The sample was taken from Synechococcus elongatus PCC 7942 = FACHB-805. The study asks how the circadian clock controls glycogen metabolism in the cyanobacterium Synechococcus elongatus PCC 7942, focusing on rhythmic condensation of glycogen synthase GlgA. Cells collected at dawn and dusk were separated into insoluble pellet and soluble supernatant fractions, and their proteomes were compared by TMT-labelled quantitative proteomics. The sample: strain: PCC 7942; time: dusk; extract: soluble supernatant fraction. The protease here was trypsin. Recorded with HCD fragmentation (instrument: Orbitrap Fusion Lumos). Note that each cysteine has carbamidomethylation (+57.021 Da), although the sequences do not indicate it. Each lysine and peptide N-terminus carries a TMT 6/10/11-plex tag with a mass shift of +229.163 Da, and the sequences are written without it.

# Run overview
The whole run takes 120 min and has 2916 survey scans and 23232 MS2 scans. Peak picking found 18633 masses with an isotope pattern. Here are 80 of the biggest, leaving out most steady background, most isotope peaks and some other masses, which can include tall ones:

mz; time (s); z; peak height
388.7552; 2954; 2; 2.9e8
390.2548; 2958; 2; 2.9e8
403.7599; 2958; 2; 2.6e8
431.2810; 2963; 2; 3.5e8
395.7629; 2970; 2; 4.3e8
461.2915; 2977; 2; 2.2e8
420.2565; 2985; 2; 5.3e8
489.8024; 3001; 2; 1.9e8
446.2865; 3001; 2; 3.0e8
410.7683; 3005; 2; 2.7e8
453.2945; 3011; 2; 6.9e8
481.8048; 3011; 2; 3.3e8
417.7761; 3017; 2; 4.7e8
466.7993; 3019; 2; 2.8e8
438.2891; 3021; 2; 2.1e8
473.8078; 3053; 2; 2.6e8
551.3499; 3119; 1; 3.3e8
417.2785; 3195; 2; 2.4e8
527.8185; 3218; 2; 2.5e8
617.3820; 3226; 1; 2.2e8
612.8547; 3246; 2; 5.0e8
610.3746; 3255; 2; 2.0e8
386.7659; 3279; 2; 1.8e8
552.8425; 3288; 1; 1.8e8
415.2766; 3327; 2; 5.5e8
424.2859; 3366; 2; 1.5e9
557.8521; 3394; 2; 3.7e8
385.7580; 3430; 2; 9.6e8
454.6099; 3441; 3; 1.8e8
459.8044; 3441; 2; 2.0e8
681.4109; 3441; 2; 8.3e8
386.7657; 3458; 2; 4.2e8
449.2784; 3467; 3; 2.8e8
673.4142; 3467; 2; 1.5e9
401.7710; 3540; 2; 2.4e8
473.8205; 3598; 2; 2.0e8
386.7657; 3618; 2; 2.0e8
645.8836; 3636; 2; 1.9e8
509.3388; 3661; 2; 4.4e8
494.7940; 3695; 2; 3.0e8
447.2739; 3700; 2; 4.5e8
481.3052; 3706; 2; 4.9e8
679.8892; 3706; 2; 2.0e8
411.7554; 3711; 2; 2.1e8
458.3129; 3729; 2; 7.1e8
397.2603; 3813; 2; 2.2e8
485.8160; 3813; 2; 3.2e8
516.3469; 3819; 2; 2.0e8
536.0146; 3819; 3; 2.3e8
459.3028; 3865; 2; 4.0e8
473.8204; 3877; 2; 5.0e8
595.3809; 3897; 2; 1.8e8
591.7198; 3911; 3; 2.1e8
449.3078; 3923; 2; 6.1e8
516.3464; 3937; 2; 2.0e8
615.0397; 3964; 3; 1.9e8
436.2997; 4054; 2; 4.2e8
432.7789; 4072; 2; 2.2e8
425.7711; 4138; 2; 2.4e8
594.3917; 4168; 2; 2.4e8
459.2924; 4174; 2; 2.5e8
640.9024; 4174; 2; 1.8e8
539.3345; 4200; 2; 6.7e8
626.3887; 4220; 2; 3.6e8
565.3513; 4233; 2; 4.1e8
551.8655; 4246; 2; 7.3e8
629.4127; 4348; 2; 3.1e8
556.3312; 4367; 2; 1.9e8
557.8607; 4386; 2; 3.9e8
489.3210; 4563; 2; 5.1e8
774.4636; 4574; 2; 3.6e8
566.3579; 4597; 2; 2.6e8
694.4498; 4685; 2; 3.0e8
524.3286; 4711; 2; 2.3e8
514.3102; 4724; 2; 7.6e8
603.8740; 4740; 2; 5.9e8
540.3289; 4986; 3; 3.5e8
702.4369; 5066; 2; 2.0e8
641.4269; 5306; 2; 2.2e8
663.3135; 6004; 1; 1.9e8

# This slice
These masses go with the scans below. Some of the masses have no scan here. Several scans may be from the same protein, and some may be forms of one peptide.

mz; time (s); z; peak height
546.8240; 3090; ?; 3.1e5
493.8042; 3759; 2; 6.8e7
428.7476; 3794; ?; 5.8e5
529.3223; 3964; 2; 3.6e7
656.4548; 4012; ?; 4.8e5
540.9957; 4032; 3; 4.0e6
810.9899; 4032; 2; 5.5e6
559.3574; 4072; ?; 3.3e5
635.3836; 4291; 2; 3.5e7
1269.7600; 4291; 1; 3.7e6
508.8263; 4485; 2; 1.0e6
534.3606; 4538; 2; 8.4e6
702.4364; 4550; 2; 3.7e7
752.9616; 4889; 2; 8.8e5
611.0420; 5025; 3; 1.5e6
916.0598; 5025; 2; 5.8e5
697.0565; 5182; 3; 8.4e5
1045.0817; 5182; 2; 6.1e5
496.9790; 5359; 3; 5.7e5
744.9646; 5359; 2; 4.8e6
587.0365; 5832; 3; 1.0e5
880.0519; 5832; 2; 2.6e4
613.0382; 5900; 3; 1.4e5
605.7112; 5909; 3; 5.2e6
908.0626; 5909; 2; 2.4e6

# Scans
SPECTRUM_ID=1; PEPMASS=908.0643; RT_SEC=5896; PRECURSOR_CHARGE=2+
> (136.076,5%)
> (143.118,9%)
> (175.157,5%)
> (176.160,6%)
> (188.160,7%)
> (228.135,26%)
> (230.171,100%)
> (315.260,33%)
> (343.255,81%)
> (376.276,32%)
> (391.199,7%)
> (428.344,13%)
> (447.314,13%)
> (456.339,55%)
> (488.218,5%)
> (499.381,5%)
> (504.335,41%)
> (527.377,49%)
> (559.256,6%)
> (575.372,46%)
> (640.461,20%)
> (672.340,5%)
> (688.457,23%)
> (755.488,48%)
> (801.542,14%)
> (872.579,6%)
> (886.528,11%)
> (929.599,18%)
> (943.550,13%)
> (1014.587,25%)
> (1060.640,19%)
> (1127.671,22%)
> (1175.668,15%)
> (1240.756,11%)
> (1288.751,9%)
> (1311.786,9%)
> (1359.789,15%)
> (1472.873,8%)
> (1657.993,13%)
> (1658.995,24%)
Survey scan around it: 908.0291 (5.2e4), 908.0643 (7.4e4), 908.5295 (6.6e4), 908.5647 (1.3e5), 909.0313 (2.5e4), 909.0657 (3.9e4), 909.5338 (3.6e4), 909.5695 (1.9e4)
Fragment annotation:
y(1) +K: 376.28
y(2) +A: 447.31
y(3) +G: 504.34
y(4) +A: 575.37
y(5) +I: 688.46
y(6) +L: 801.54
y(7) +A: 872.58
y(8) +G: 929.60
y(9) +M: 1060.64
y(10) +D: 1175.67
y(11) +L: 1288.75
y(12) +A: 1359.79
y(13) +I: 1472.87
b(1) +L: 343.26
b(2) +I: 456.34
b(3) +A: 527.38
b(4) +L: 640.46
b(5) +D: 755.49
b(6) +M: 886.53
b(7) +G: 943.55
b(8) +A: 1014.59
b(9) +L: 1127.67
b(10) +I: 1240.76
b(11) +A: 1311.79
a(1): 315.26
a(2): 428.34
a(3): 499.38
intact tag: 230.17
Possible peptides:
#1 LIALDMGALIAGAK [99%]

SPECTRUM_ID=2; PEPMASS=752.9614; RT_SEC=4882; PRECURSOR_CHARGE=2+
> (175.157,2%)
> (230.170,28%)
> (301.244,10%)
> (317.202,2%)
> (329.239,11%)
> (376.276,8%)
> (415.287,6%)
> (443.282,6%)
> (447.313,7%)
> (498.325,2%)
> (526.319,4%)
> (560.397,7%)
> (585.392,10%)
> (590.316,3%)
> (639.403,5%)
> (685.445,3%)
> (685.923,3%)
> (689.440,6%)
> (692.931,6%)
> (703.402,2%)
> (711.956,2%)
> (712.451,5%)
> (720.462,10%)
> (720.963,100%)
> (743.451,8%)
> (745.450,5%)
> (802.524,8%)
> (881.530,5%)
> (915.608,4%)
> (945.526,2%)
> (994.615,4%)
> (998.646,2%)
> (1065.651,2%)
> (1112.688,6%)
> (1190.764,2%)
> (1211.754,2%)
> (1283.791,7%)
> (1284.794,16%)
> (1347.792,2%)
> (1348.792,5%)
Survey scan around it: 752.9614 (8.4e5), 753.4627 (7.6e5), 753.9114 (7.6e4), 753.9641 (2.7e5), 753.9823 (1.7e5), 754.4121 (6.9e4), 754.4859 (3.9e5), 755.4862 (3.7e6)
Fragment annotation:
y(1) +K: 376.28
y(2) +A: 447.31
y(3) +L: 560.40
y(4) +E: 689.44
y(5) +L: 802.52
y(6) +I: 915.61
b(1) +V: 329.24
b(2) +N: 443.28
b(3) +M(ox): 590.32
b(4) +I: 703.40
b(6) +LE: 945.53
y(7)-CH4SO: 998.65
y(8)-CH4SO: 1112.69
b(3)-CH4SO: 526.32
b(4)-CH4SO: 639.40
b(6)-CH4SO: 881.53
b(7)-CH4SO: 994.62
b(8)-CH4SO: 1065.65
a(1): 301.24
a(2): 415.29
precursor-CH4SO²⁺: 720.96
intact tag: 230.17
Possible peptides:
#1 VNM(ox)ILELAK [99%]

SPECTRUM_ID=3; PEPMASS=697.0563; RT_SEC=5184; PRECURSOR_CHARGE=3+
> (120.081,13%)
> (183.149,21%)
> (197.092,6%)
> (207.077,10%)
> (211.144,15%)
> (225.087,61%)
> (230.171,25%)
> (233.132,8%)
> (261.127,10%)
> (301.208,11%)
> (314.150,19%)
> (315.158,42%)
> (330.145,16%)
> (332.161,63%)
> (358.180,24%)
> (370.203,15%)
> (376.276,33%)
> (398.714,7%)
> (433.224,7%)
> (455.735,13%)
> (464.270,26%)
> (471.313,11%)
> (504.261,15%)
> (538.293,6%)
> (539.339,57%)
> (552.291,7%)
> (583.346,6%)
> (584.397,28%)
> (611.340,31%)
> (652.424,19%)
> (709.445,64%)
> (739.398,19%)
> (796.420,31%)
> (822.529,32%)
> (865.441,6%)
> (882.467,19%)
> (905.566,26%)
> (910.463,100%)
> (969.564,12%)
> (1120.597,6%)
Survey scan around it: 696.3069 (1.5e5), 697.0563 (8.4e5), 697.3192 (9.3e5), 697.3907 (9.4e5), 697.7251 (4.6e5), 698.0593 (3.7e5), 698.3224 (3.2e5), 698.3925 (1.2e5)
Fragment annotation:
y(1) +K: 376.28
y(2) +Y: 539.34
y(3) +L: 652.42
y(4) +G: 709.45
y(5) +L: 822.53
y(6) +M(ox): 969.56
b(1) +A: 301.21
b(2) +Y: 464.27
b(3) +F: 611.34
b(4) +Q: 739.40
b(5) +G: 796.42
b(6) +N: 910.46
b(8) +PL: 1120.60
y(6)-CH4SO: 905.57
a(3): 583.35
a(6): 882.47
int. PL-CO: 183.15
int. PL: 211.14
int. LM(ox)-CO: 233.13
int. LM(ox): 261.13
int. PLM(ox): 358.18
immonium F: 120.08
intact tag: 230.17
Possible peptides:
#1 AYFQGNPLM(ox)LGLYK [99%]

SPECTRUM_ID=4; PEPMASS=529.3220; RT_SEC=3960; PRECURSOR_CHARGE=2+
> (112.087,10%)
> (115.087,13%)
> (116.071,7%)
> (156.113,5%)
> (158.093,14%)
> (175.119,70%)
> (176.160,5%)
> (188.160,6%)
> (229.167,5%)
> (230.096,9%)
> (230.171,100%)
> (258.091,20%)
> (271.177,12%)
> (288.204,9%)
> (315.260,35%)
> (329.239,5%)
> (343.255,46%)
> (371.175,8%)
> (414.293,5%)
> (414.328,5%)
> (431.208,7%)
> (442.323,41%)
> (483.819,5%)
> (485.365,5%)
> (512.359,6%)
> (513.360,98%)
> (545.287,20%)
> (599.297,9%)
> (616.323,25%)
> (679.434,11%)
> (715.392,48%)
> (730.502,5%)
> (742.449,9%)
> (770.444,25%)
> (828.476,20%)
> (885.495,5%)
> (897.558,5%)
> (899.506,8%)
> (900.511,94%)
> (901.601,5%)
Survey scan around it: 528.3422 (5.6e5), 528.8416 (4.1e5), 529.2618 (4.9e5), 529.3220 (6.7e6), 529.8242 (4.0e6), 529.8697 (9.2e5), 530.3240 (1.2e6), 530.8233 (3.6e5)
Fragment annotation:
y(1) +R: 175.12
y(2) +L: 288.20
y(4) +PC: 545.29
y(5) +A: 616.32
y(6) +V: 715.39
b(1) +I: 343.26
b(2) +V: 442.32
b(3) +A: 513.36
b(5) +PC: 770.44
y(1)-NH3: 158.09
y(2)-NH3: 271.18
y(3)-NH3: 431.21
y(5)-NH3: 599.30
a(1): 315.26
a(2): 414.33
a(3): 485.37
a(5): 742.45
int. PC-CO: 230.10
int. PC: 258.09
int. PCL: 371.18
immonium R-NH3: 112.09
intact tag: 230.17
Possible peptides:
#1 IVAPCLR [99%]

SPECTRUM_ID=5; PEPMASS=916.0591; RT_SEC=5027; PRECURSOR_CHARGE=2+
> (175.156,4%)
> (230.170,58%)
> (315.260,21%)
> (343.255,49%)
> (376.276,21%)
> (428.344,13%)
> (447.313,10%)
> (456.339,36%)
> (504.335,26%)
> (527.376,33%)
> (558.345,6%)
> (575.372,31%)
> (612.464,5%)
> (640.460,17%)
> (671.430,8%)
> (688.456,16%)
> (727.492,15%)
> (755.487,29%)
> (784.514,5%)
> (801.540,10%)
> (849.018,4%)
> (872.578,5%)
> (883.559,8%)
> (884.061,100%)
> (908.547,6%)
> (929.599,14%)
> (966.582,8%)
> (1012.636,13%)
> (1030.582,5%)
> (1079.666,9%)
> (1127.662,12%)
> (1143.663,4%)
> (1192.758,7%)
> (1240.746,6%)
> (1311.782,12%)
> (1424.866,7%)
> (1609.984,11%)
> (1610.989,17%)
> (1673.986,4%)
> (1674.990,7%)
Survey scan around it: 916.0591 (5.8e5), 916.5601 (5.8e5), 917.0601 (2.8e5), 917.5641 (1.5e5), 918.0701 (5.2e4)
Relative to scan 1, this peptide measures about 15.99 Da heavier. Recurring here: scan 1's y(1), y(2), y(3), y(4), y(5), y(6), y(7) and y(8). Moved by the same mass: that scan's b(8) to 1030.58, b(9) to 1143.66.
Fragment annotation:
y(1) +K: 376.28
y(2) +A: 447.31
y(3) +G: 504.34
y(4) +A: 575.37
y(5) +I: 688.46
y(6) +L: 801.54
y(7) +A: 872.58
y(8) +G: 929.60
b(1) +L: 343.26
b(2) +I: 456.34
b(3) +A: 527.38
b(4) +L: 640.46
b(5) +D: 755.49
b(8) +M(ox)GA: 1030.58
b(9) +L: 1143.66
y(4)-NH3: 558.35
y(5)-NH3: 671.43
y(6)-NH3: 784.51
y(9)-CH4SO: 1012.64
y(10)-CH4SO: 1127.66
y(11)-CH4SO: 1240.75
y(12)-CH4SO: 1311.78
y(13)-CH4SO: 1424.87
b(8)-CH4SO: 966.58
b(9)-CH4SO: 1079.67
b(10)-CH4SO: 1192.76
a(1): 315.26
a(2): 428.34
a(4): 612.46
a(5): 727.49
precursor-CH4SO²⁺: 884.06
intact tag: 230.17
Possible peptides:
#1 LIALDM(ox)GALIAGAK [99%]

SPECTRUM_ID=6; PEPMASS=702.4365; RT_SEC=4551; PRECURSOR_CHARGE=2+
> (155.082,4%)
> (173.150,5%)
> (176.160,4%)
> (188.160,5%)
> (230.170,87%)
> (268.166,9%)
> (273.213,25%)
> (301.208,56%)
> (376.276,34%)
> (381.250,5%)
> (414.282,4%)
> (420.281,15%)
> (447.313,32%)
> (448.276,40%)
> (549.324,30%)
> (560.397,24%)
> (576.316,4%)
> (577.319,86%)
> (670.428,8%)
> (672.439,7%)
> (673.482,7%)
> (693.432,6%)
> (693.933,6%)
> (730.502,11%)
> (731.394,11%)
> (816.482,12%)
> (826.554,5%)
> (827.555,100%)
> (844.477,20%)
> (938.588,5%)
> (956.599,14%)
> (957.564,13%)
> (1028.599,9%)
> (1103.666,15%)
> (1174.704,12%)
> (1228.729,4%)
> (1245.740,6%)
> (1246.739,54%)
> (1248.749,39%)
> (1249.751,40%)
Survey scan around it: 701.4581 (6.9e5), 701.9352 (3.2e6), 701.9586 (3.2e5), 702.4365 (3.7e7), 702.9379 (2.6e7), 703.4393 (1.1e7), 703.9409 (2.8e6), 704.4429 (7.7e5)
Fragment annotation:
y(1) +K: 376.28
y(2) +A: 447.31
y(3) +L: 560.40
y(4) +L: 673.48
y(5) +G: 730.50
y(6) +P: 827.56
y(6)²⁺: 414.28
y(7) +E: 956.60
y(8) +F: 1103.67
b(1) +A: 301.21
b(2) +F: 448.28
b(3) +E: 577.32
b(5) +PG: 731.39
b(6) +L: 844.48
b(7) +L: 957.56
b(8) +A: 1028.60
y(7)-H2O: 938.59
a(1): 273.21
a(2): 420.28
a(3): 549.32
a(6): 816.48
precursor-H2O²⁺: 693.43
int. PG: 155.08
int. PGL: 268.17
int. PGLL: 381.25
intact tag: 230.17
precursor-H2O²⁺ isotope: 693.93
Possible peptides:
#1 AFEPGLLAK [99%]

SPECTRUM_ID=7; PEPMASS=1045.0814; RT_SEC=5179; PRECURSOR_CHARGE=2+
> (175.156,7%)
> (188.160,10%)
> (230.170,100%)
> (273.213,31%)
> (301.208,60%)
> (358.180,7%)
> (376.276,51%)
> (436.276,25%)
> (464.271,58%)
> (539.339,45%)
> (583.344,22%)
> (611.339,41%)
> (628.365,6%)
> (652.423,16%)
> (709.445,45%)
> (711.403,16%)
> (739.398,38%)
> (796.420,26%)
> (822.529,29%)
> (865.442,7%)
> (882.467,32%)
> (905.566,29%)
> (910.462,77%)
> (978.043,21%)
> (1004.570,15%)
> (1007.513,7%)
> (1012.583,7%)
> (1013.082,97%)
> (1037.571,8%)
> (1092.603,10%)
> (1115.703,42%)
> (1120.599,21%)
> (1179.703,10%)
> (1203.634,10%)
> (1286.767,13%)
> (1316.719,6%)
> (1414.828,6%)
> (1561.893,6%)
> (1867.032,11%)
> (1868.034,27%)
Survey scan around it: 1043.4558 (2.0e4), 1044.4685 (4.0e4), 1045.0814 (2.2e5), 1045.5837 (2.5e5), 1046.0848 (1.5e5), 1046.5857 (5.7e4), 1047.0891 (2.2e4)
Same neutral mass as scan 3, at another charge and at about the same time. The peaks in common include that scan's b(5), b(6), b(8), y(1), y(2), y(3), y(4) and y(5).
Fragment annotation:
y(1) +K: 376.28
y(2) +Y: 539.34
y(3) +L: 652.42
y(4) +G: 709.45
y(5) +L: 822.53
y(8) +PLM(ox): 1179.70
b(1) +A: 301.21
b(2) +Y: 464.27
b(3) +F: 611.34
b(4) +Q: 739.40
b(5) +G: 796.42
b(6) +N: 910.46
b(7) +P: 1007.51
b(8) +L: 1120.60
y(6)-CH4SO: 905.57
y(8)-CH4SO: 1115.70
y(10)-CH4SO: 1286.77
y(11)-CH4SO: 1414.83
y(12)-CH4SO: 1561.89
b(9)-CH4SO: 1203.63
b(10)-CH4SO: 1316.72
a(1): 273.21
a(2): 436.28
a(3): 583.34
a(4): 711.40
a(6): 882.47
a(8): 1092.60
precursor-CH4SO²⁺: 1013.08
int. PLM(ox): 358.18
intact tag: 230.17
Possible peptides:
#1 AYFQGNPLM(ox)LGLYK [99%]

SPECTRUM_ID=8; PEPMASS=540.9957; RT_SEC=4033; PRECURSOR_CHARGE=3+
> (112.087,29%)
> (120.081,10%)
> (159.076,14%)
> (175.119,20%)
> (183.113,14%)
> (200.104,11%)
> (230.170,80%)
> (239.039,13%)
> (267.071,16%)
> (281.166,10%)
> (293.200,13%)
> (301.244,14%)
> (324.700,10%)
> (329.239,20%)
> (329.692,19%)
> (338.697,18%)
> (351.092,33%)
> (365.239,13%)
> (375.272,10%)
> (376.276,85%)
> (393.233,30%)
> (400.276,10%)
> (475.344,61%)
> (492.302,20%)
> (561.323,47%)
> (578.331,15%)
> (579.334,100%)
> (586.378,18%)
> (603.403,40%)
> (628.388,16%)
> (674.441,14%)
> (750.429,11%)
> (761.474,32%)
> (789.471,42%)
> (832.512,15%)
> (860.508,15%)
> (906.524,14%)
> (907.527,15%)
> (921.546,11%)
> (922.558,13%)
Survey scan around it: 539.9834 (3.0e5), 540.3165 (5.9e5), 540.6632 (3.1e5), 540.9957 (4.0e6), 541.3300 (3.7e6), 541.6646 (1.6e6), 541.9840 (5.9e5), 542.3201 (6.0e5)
Fragment annotation:
y(1) +K: 376.28
y(2) +V: 475.34
y(3) +Q: 603.40
y(4) +A: 674.44
y(5) +S: 761.47
y(6) +A: 832.51
b(1) +Y: 393.23
b(2) +V: 492.30
b(3) +S: 579.33
b(5) +PI: 789.47
b(6) +A: 860.51
y(3)-NH3: 586.38
b(3)-H2O: 561.32
a(1): 365.24
int. AS: 159.08
int. AQ: 200.10
intact tag: 230.17
Possible peptides:
#1 YVSPIASAQVK [99%]

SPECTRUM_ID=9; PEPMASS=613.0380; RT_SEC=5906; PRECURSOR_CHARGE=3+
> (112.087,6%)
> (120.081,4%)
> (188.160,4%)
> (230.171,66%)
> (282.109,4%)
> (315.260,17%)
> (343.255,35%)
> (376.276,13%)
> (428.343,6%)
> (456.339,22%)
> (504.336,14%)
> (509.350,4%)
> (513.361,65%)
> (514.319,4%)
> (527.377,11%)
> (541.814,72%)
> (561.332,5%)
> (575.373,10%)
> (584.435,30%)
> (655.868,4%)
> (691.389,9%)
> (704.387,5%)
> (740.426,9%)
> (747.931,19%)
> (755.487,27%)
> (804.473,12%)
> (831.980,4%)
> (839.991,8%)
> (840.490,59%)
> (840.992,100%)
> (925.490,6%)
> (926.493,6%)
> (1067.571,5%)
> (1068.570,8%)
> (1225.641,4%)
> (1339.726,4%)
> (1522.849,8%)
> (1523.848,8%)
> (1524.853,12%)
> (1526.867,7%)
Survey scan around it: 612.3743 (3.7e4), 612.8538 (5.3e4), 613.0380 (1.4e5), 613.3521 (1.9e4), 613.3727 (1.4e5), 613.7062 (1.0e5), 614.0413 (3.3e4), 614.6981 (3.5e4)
Fragment annotation: -
Possible peptides: no peptide assigned

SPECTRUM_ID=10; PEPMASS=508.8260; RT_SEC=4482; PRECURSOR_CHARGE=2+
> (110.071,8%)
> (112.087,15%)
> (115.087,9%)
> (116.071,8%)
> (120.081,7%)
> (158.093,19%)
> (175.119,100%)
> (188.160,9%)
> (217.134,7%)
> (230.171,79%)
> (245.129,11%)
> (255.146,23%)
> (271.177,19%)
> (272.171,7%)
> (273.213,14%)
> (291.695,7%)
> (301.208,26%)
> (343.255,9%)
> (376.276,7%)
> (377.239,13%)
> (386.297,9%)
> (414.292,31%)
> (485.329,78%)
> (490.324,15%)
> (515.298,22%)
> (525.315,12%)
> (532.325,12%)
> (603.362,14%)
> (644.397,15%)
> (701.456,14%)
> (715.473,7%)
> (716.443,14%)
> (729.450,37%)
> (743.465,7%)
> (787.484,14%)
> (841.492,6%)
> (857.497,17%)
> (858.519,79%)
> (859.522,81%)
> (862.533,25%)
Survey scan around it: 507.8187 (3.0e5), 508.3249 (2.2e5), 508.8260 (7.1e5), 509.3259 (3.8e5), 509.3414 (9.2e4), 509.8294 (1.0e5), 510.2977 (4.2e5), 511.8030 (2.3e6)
Fragment annotation:
y(1) +R: 175.12
y(4) +PFL: 532.33
y(5) +A: 603.36
y(6) +I: 716.44
b(1) +A: 301.21
b(2) +I: 414.29
b(3) +A: 485.33
b(5) +PF: 729.45
y(1)-NH3: 158.09
y(2)-NH3: 271.18
y(4)-NH3: 515.30
a(1): 273.21
a(2): 386.30
a(5): 701.46
int. PF-CO: 217.13
int. PF: 245.13
immonium R-NH3: 112.09
immonium F: 120.08
intact tag: 230.17
Possible peptides:
#1 AIAPFLR [99%]

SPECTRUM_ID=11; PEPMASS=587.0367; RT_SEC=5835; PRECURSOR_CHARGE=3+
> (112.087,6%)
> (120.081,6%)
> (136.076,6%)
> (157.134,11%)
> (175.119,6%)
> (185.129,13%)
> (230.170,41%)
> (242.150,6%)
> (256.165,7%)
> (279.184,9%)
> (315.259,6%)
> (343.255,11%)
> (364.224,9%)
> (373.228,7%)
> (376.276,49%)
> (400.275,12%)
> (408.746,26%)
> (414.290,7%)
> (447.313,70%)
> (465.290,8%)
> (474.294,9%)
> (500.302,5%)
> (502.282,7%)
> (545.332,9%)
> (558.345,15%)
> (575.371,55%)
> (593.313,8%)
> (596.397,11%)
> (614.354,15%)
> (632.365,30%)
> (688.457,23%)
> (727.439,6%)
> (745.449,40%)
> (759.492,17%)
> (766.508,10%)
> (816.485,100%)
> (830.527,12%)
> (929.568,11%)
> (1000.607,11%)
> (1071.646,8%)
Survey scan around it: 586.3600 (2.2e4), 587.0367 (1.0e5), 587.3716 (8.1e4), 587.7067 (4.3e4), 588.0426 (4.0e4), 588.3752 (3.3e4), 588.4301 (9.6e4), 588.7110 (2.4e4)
Fragment annotation:
y(1) +K: 376.28
y(2) +A: 447.31
y(3) +Q: 575.37
y(4) +L: 688.46
y(5) +A: 759.49
y(6) +A: 830.53
b(1) +I: 343.26
b(2) +A: 414.29
b(3) +M: 545.33
b(4) +S: 632.37
b(5) +L: 745.45
b(6) +A: 816.49
b(7) +I: 929.57
b(8) +A: 1000.61
b(9) +A: 1071.65
y(3)-NH3: 558.35
b(4)-H2O: 614.35
b(5)-H2O: 727.44
a(1): 315.26
int. LA-CO: 157.13
int. LA: 185.13
int. LQ: 242.15
int. AIA: 256.17
intact tag: 230.17
Possible peptides:
#1 IAMSLAIAALQAK [99%]

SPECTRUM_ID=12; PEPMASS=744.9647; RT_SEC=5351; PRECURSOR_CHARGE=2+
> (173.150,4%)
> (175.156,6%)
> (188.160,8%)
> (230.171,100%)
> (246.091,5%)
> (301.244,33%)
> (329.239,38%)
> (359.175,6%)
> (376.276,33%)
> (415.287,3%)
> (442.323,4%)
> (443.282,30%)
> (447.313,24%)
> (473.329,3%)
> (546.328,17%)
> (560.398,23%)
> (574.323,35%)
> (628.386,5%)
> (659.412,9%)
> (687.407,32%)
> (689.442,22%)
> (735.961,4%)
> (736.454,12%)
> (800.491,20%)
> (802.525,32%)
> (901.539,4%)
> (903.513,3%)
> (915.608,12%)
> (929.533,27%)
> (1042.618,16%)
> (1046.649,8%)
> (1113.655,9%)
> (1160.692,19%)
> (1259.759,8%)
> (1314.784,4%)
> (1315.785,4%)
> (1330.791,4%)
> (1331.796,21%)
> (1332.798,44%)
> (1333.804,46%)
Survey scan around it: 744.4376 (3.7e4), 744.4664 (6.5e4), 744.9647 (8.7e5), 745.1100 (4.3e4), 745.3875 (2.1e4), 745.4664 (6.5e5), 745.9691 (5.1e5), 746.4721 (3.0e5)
Compared with scan 2, the neutral mass is about 15.99 Da lighter. Recurring here: scan 2's b(1), b(2), y(1), y(2), y(3), y(4), y(5) and y(6). Moved by the same mass: scan 2's b(3) to 574.32, b(4) to 687.41, b(6) to 929.53.
Fragment annotation:
y(1) +K: 376.28
y(2) +A: 447.31
y(3) +L: 560.40
y(4) +E: 689.44
y(5) +L: 802.53
y(6) +I: 915.61
y(7) +M: 1046.65
y(8) +N: 1160.69
b(1) +V: 329.24
b(2) +N: 443.28
b(3) +M: 574.32
b(4) +I: 687.41
b(5) +L: 800.49
b(6) +E: 929.53
b(7) +L: 1042.62
b(8) +A: 1113.66
a(1): 301.24
a(2): 415.29
a(3): 546.33
a(4): 659.41
a(6): 901.54
precursor-H2O²⁺: 735.96
precursor-NH3²⁺: 736.45
int. NM: 246.09
int. NMI: 359.18
intact tag: 230.17
Possible peptides:
#1 VNMILELAK [99%]

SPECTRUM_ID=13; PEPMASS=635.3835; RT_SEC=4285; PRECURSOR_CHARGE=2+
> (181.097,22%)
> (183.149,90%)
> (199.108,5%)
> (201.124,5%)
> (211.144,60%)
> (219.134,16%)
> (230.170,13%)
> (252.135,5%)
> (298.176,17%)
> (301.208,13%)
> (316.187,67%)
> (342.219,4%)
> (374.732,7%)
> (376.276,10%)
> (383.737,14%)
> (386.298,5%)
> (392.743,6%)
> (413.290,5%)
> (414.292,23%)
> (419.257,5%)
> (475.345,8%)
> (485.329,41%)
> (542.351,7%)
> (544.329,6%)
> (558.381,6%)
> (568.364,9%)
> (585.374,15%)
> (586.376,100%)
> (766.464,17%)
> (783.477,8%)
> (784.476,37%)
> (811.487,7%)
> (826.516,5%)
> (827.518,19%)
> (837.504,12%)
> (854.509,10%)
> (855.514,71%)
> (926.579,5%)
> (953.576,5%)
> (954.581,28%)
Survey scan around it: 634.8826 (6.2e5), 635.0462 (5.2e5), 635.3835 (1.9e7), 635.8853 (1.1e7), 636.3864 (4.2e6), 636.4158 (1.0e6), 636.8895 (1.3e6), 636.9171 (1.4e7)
Fragment annotation:
y(2) +LS: 219.13
y(3) +P: 316.19
b(1) +A: 301.21
b(2) +I: 414.29
b(3) +A: 485.33
b(4) +T: 586.38
b(6) +PT: 784.48
b(7) +A: 855.51
b(8) +V: 954.58
y(2)-H2O: 201.12
y(3)-H2O: 298.18
b(4)-H2O: 568.36
b(6)-H2O: 766.46
b(7)-H2O: 837.50
a(2): 386.30
a(4): 558.38
a(7): 827.52
a(8): 926.58
int. TP-H2O: 181.10
int. PL-CO: 183.15
int. TP: 199.11
int. PL: 211.14
intact tag: 230.17
Possible peptides:
#1 AIATPTAVPLS [99%]

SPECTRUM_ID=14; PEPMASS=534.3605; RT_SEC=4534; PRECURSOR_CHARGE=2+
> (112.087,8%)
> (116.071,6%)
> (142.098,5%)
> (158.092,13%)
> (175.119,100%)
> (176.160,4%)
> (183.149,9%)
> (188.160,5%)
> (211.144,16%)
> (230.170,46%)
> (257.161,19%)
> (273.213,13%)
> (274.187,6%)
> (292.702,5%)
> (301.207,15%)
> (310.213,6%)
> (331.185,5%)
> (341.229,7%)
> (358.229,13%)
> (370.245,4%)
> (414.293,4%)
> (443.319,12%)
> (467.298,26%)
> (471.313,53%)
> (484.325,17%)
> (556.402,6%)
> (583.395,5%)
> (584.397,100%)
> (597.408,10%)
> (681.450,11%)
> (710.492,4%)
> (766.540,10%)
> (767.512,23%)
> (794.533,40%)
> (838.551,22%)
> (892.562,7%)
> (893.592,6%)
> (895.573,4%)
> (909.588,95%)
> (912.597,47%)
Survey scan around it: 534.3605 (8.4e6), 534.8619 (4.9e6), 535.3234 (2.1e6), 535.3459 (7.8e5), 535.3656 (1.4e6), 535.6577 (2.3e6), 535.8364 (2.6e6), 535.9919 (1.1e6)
Fragment annotation:
y(1) +R: 175.12
y(2) +V: 274.19
y(4) +PL: 484.33
y(5) +L: 597.41
y(6) +I: 710.49
y(7) +G: 767.51
b(1) +A: 301.21
b(2) +G: 358.23
b(3) +I: 471.31
b(4) +L: 584.40
b(5) +P: 681.45
b(6) +L: 794.53
y(1)-NH3: 158.09
y(2)-NH3: 257.16
y(3)-NH3: 370.25
y(4)-NH3: 467.30
a(1): 273.21
a(3): 443.32
a(4): 556.40
a(6): 766.54
int. LP-CO: 183.15
int. LP: 211.14
int. PLV: 310.21
immonium R-NH3: 112.09
intact tag: 230.17
Possible peptides:
#1 AGILPLVR [99%]

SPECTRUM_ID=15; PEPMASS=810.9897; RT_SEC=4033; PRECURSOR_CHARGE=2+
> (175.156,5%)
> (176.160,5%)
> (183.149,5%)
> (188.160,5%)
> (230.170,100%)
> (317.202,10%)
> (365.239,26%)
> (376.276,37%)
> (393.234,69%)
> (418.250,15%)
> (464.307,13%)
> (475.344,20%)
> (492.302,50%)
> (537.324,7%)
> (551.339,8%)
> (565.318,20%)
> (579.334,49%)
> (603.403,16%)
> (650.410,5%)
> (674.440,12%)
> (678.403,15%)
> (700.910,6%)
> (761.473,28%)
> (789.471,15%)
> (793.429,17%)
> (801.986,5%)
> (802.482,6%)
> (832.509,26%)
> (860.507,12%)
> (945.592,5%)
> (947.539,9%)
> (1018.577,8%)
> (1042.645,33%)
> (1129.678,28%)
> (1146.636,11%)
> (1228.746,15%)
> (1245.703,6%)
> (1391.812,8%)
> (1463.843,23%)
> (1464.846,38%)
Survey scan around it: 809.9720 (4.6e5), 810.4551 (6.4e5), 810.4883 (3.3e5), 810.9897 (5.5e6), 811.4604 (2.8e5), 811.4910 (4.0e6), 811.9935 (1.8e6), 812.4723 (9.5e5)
The same neutral mass as scan 8, in a different charge state and at about the same time. Shared peaks include scan 8's b(5), b(6), y(1), y(2), y(3), y(4), y(5) and y(6).
Fragment annotation:
y(1) +K: 376.28
y(2) +V: 475.34
y(3) +Q: 603.40
y(4) +A: 674.44
y(5) +S: 761.47
y(6) +A: 832.51
y(7) +I: 945.59
y(8) +P: 1042.65
y(9) +S: 1129.68
y(10) +V: 1228.75
b(1) +Y: 393.23
b(2) +V: 492.30
b(3) +S: 579.33
b(5) +PI: 789.47
b(6) +A: 860.51
b(7) +S: 947.54
b(8) +A: 1018.58
b(9) +Q: 1146.64
b(10) +V: 1245.70
a(1): 365.24
a(2): 464.31
a(3): 551.34
precursor-H2O²⁺: 801.99
precursor-NH3²⁺: 802.48
intact tag: 230.17
Possible peptides:
#1 YVSPIASAQVK [99%]

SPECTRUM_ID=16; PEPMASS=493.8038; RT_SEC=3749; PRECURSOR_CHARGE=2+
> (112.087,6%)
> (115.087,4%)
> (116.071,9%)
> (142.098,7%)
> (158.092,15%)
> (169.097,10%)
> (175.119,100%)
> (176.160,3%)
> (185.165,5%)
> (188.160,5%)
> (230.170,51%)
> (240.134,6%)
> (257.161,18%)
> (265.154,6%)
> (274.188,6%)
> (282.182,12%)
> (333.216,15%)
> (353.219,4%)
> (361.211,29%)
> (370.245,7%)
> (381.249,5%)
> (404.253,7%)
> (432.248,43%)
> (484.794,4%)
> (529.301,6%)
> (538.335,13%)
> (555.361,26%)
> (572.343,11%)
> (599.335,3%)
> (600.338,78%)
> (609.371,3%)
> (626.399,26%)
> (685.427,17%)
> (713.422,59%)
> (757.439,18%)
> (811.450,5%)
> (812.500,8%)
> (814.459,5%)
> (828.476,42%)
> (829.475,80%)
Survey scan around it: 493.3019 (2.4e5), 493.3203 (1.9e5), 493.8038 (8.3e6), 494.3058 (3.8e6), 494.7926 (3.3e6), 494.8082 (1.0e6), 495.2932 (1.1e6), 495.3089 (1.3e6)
Fragment annotation:
y(1) +R: 175.12
y(2) +V: 274.19
y(5) +PAL: 555.36
y(6) +A: 626.40
b(1) +M: 361.21
b(2) +A: 432.25
b(3) +P: 529.30
b(4) +A: 600.34
b(5) +L: 713.42
y(1)-NH3: 158.09
y(2)-NH3: 257.16
y(3)-NH3: 370.25
y(5)-NH3: 538.34
y(6)-NH3: 609.37
a(1): 333.22
a(2): 404.25
a(4): 572.34
a(5): 685.43
precursor-H2O²⁺: 484.79
int. AP: 169.10
int. APA: 240.13
int. PAL: 282.18
int. APAL: 353.22
int. PALV: 381.25
immonium R-NH3: 112.09
intact tag: 230.17
Possible peptides:
#1 MAPALVR [99%]

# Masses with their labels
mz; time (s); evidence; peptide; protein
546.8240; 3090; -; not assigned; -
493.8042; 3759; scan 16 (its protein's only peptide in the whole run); MAPALVR; ndhK (rests on one peptide)
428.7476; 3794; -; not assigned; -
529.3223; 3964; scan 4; IVAPCLR; Mg-protoporphyrin IX chelatase (Q31QQ4)
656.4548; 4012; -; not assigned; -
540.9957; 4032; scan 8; YVSPIASAQVK; aroA
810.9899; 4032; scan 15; YVSPIASAQVK; aroA
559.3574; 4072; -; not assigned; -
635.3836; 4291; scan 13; AIATPTAVPLS; clpB1
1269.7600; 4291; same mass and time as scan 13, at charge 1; AIATPTAVPLS; clpB1
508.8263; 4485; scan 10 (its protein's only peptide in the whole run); AIAPFLR; Synpcc7942_1783 (rests on one peptide)
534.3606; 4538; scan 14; AGILPLVR; Multicomponent Na+:H+ antiporter subunit D (Q31N66)
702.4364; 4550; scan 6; AFEPGLLAK; Mg-protoporphyrin IX chelatase (Q31QQ4)
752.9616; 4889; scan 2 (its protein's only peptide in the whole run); VNM(ox)ILELAK; rnj (rests on one peptide)
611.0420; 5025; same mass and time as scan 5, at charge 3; LIALDM(ox)GALIAGAK; clpB1
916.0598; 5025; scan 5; LIALDM(ox)GALIAGAK; clpB1
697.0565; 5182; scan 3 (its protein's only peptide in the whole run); AYFQGNPLM(ox)LGLYK; chpY (rests on one peptide)
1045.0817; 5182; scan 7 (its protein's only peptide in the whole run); AYFQGNPLM(ox)LGLYK; chpY (rests on one peptide)
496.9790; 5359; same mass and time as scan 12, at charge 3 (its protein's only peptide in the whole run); VNMILELAK; rnj (rests on one peptide)
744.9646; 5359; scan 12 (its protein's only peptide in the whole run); VNMILELAK; rnj (rests on one peptide)
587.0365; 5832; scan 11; IAMSLAIAALQAK; aroA
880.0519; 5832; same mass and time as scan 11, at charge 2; IAMSLAIAALQAK; aroA
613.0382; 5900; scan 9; not assigned; -
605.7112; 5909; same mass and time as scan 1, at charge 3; LIALDMGALIAGAK; clpB1
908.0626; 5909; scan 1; LIALDMGALIAGAK; clpB1

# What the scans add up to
- Scans 1, 5 and 13: 2 peptides of Chaperone protein ClpB 1 (clpB1, P53533). These scans cover residues 239-252 and 864-874 of its 874 residues.
- Scans 4 and 6: 2 peptides of Mg-protoporphyrin IX chelatase (Synpcc7942_0583, Q31QQ4). These scans cover residues 134-142 and 318-324 of its 364 residues.
- Scans 8, 11 and 15: 2 peptides of 3-phosphoshikimate 1-carboxyvinyltransferase (aroA, Q31RQ5). These scans cover residues 179-189 and 409-421 of its 448 residues.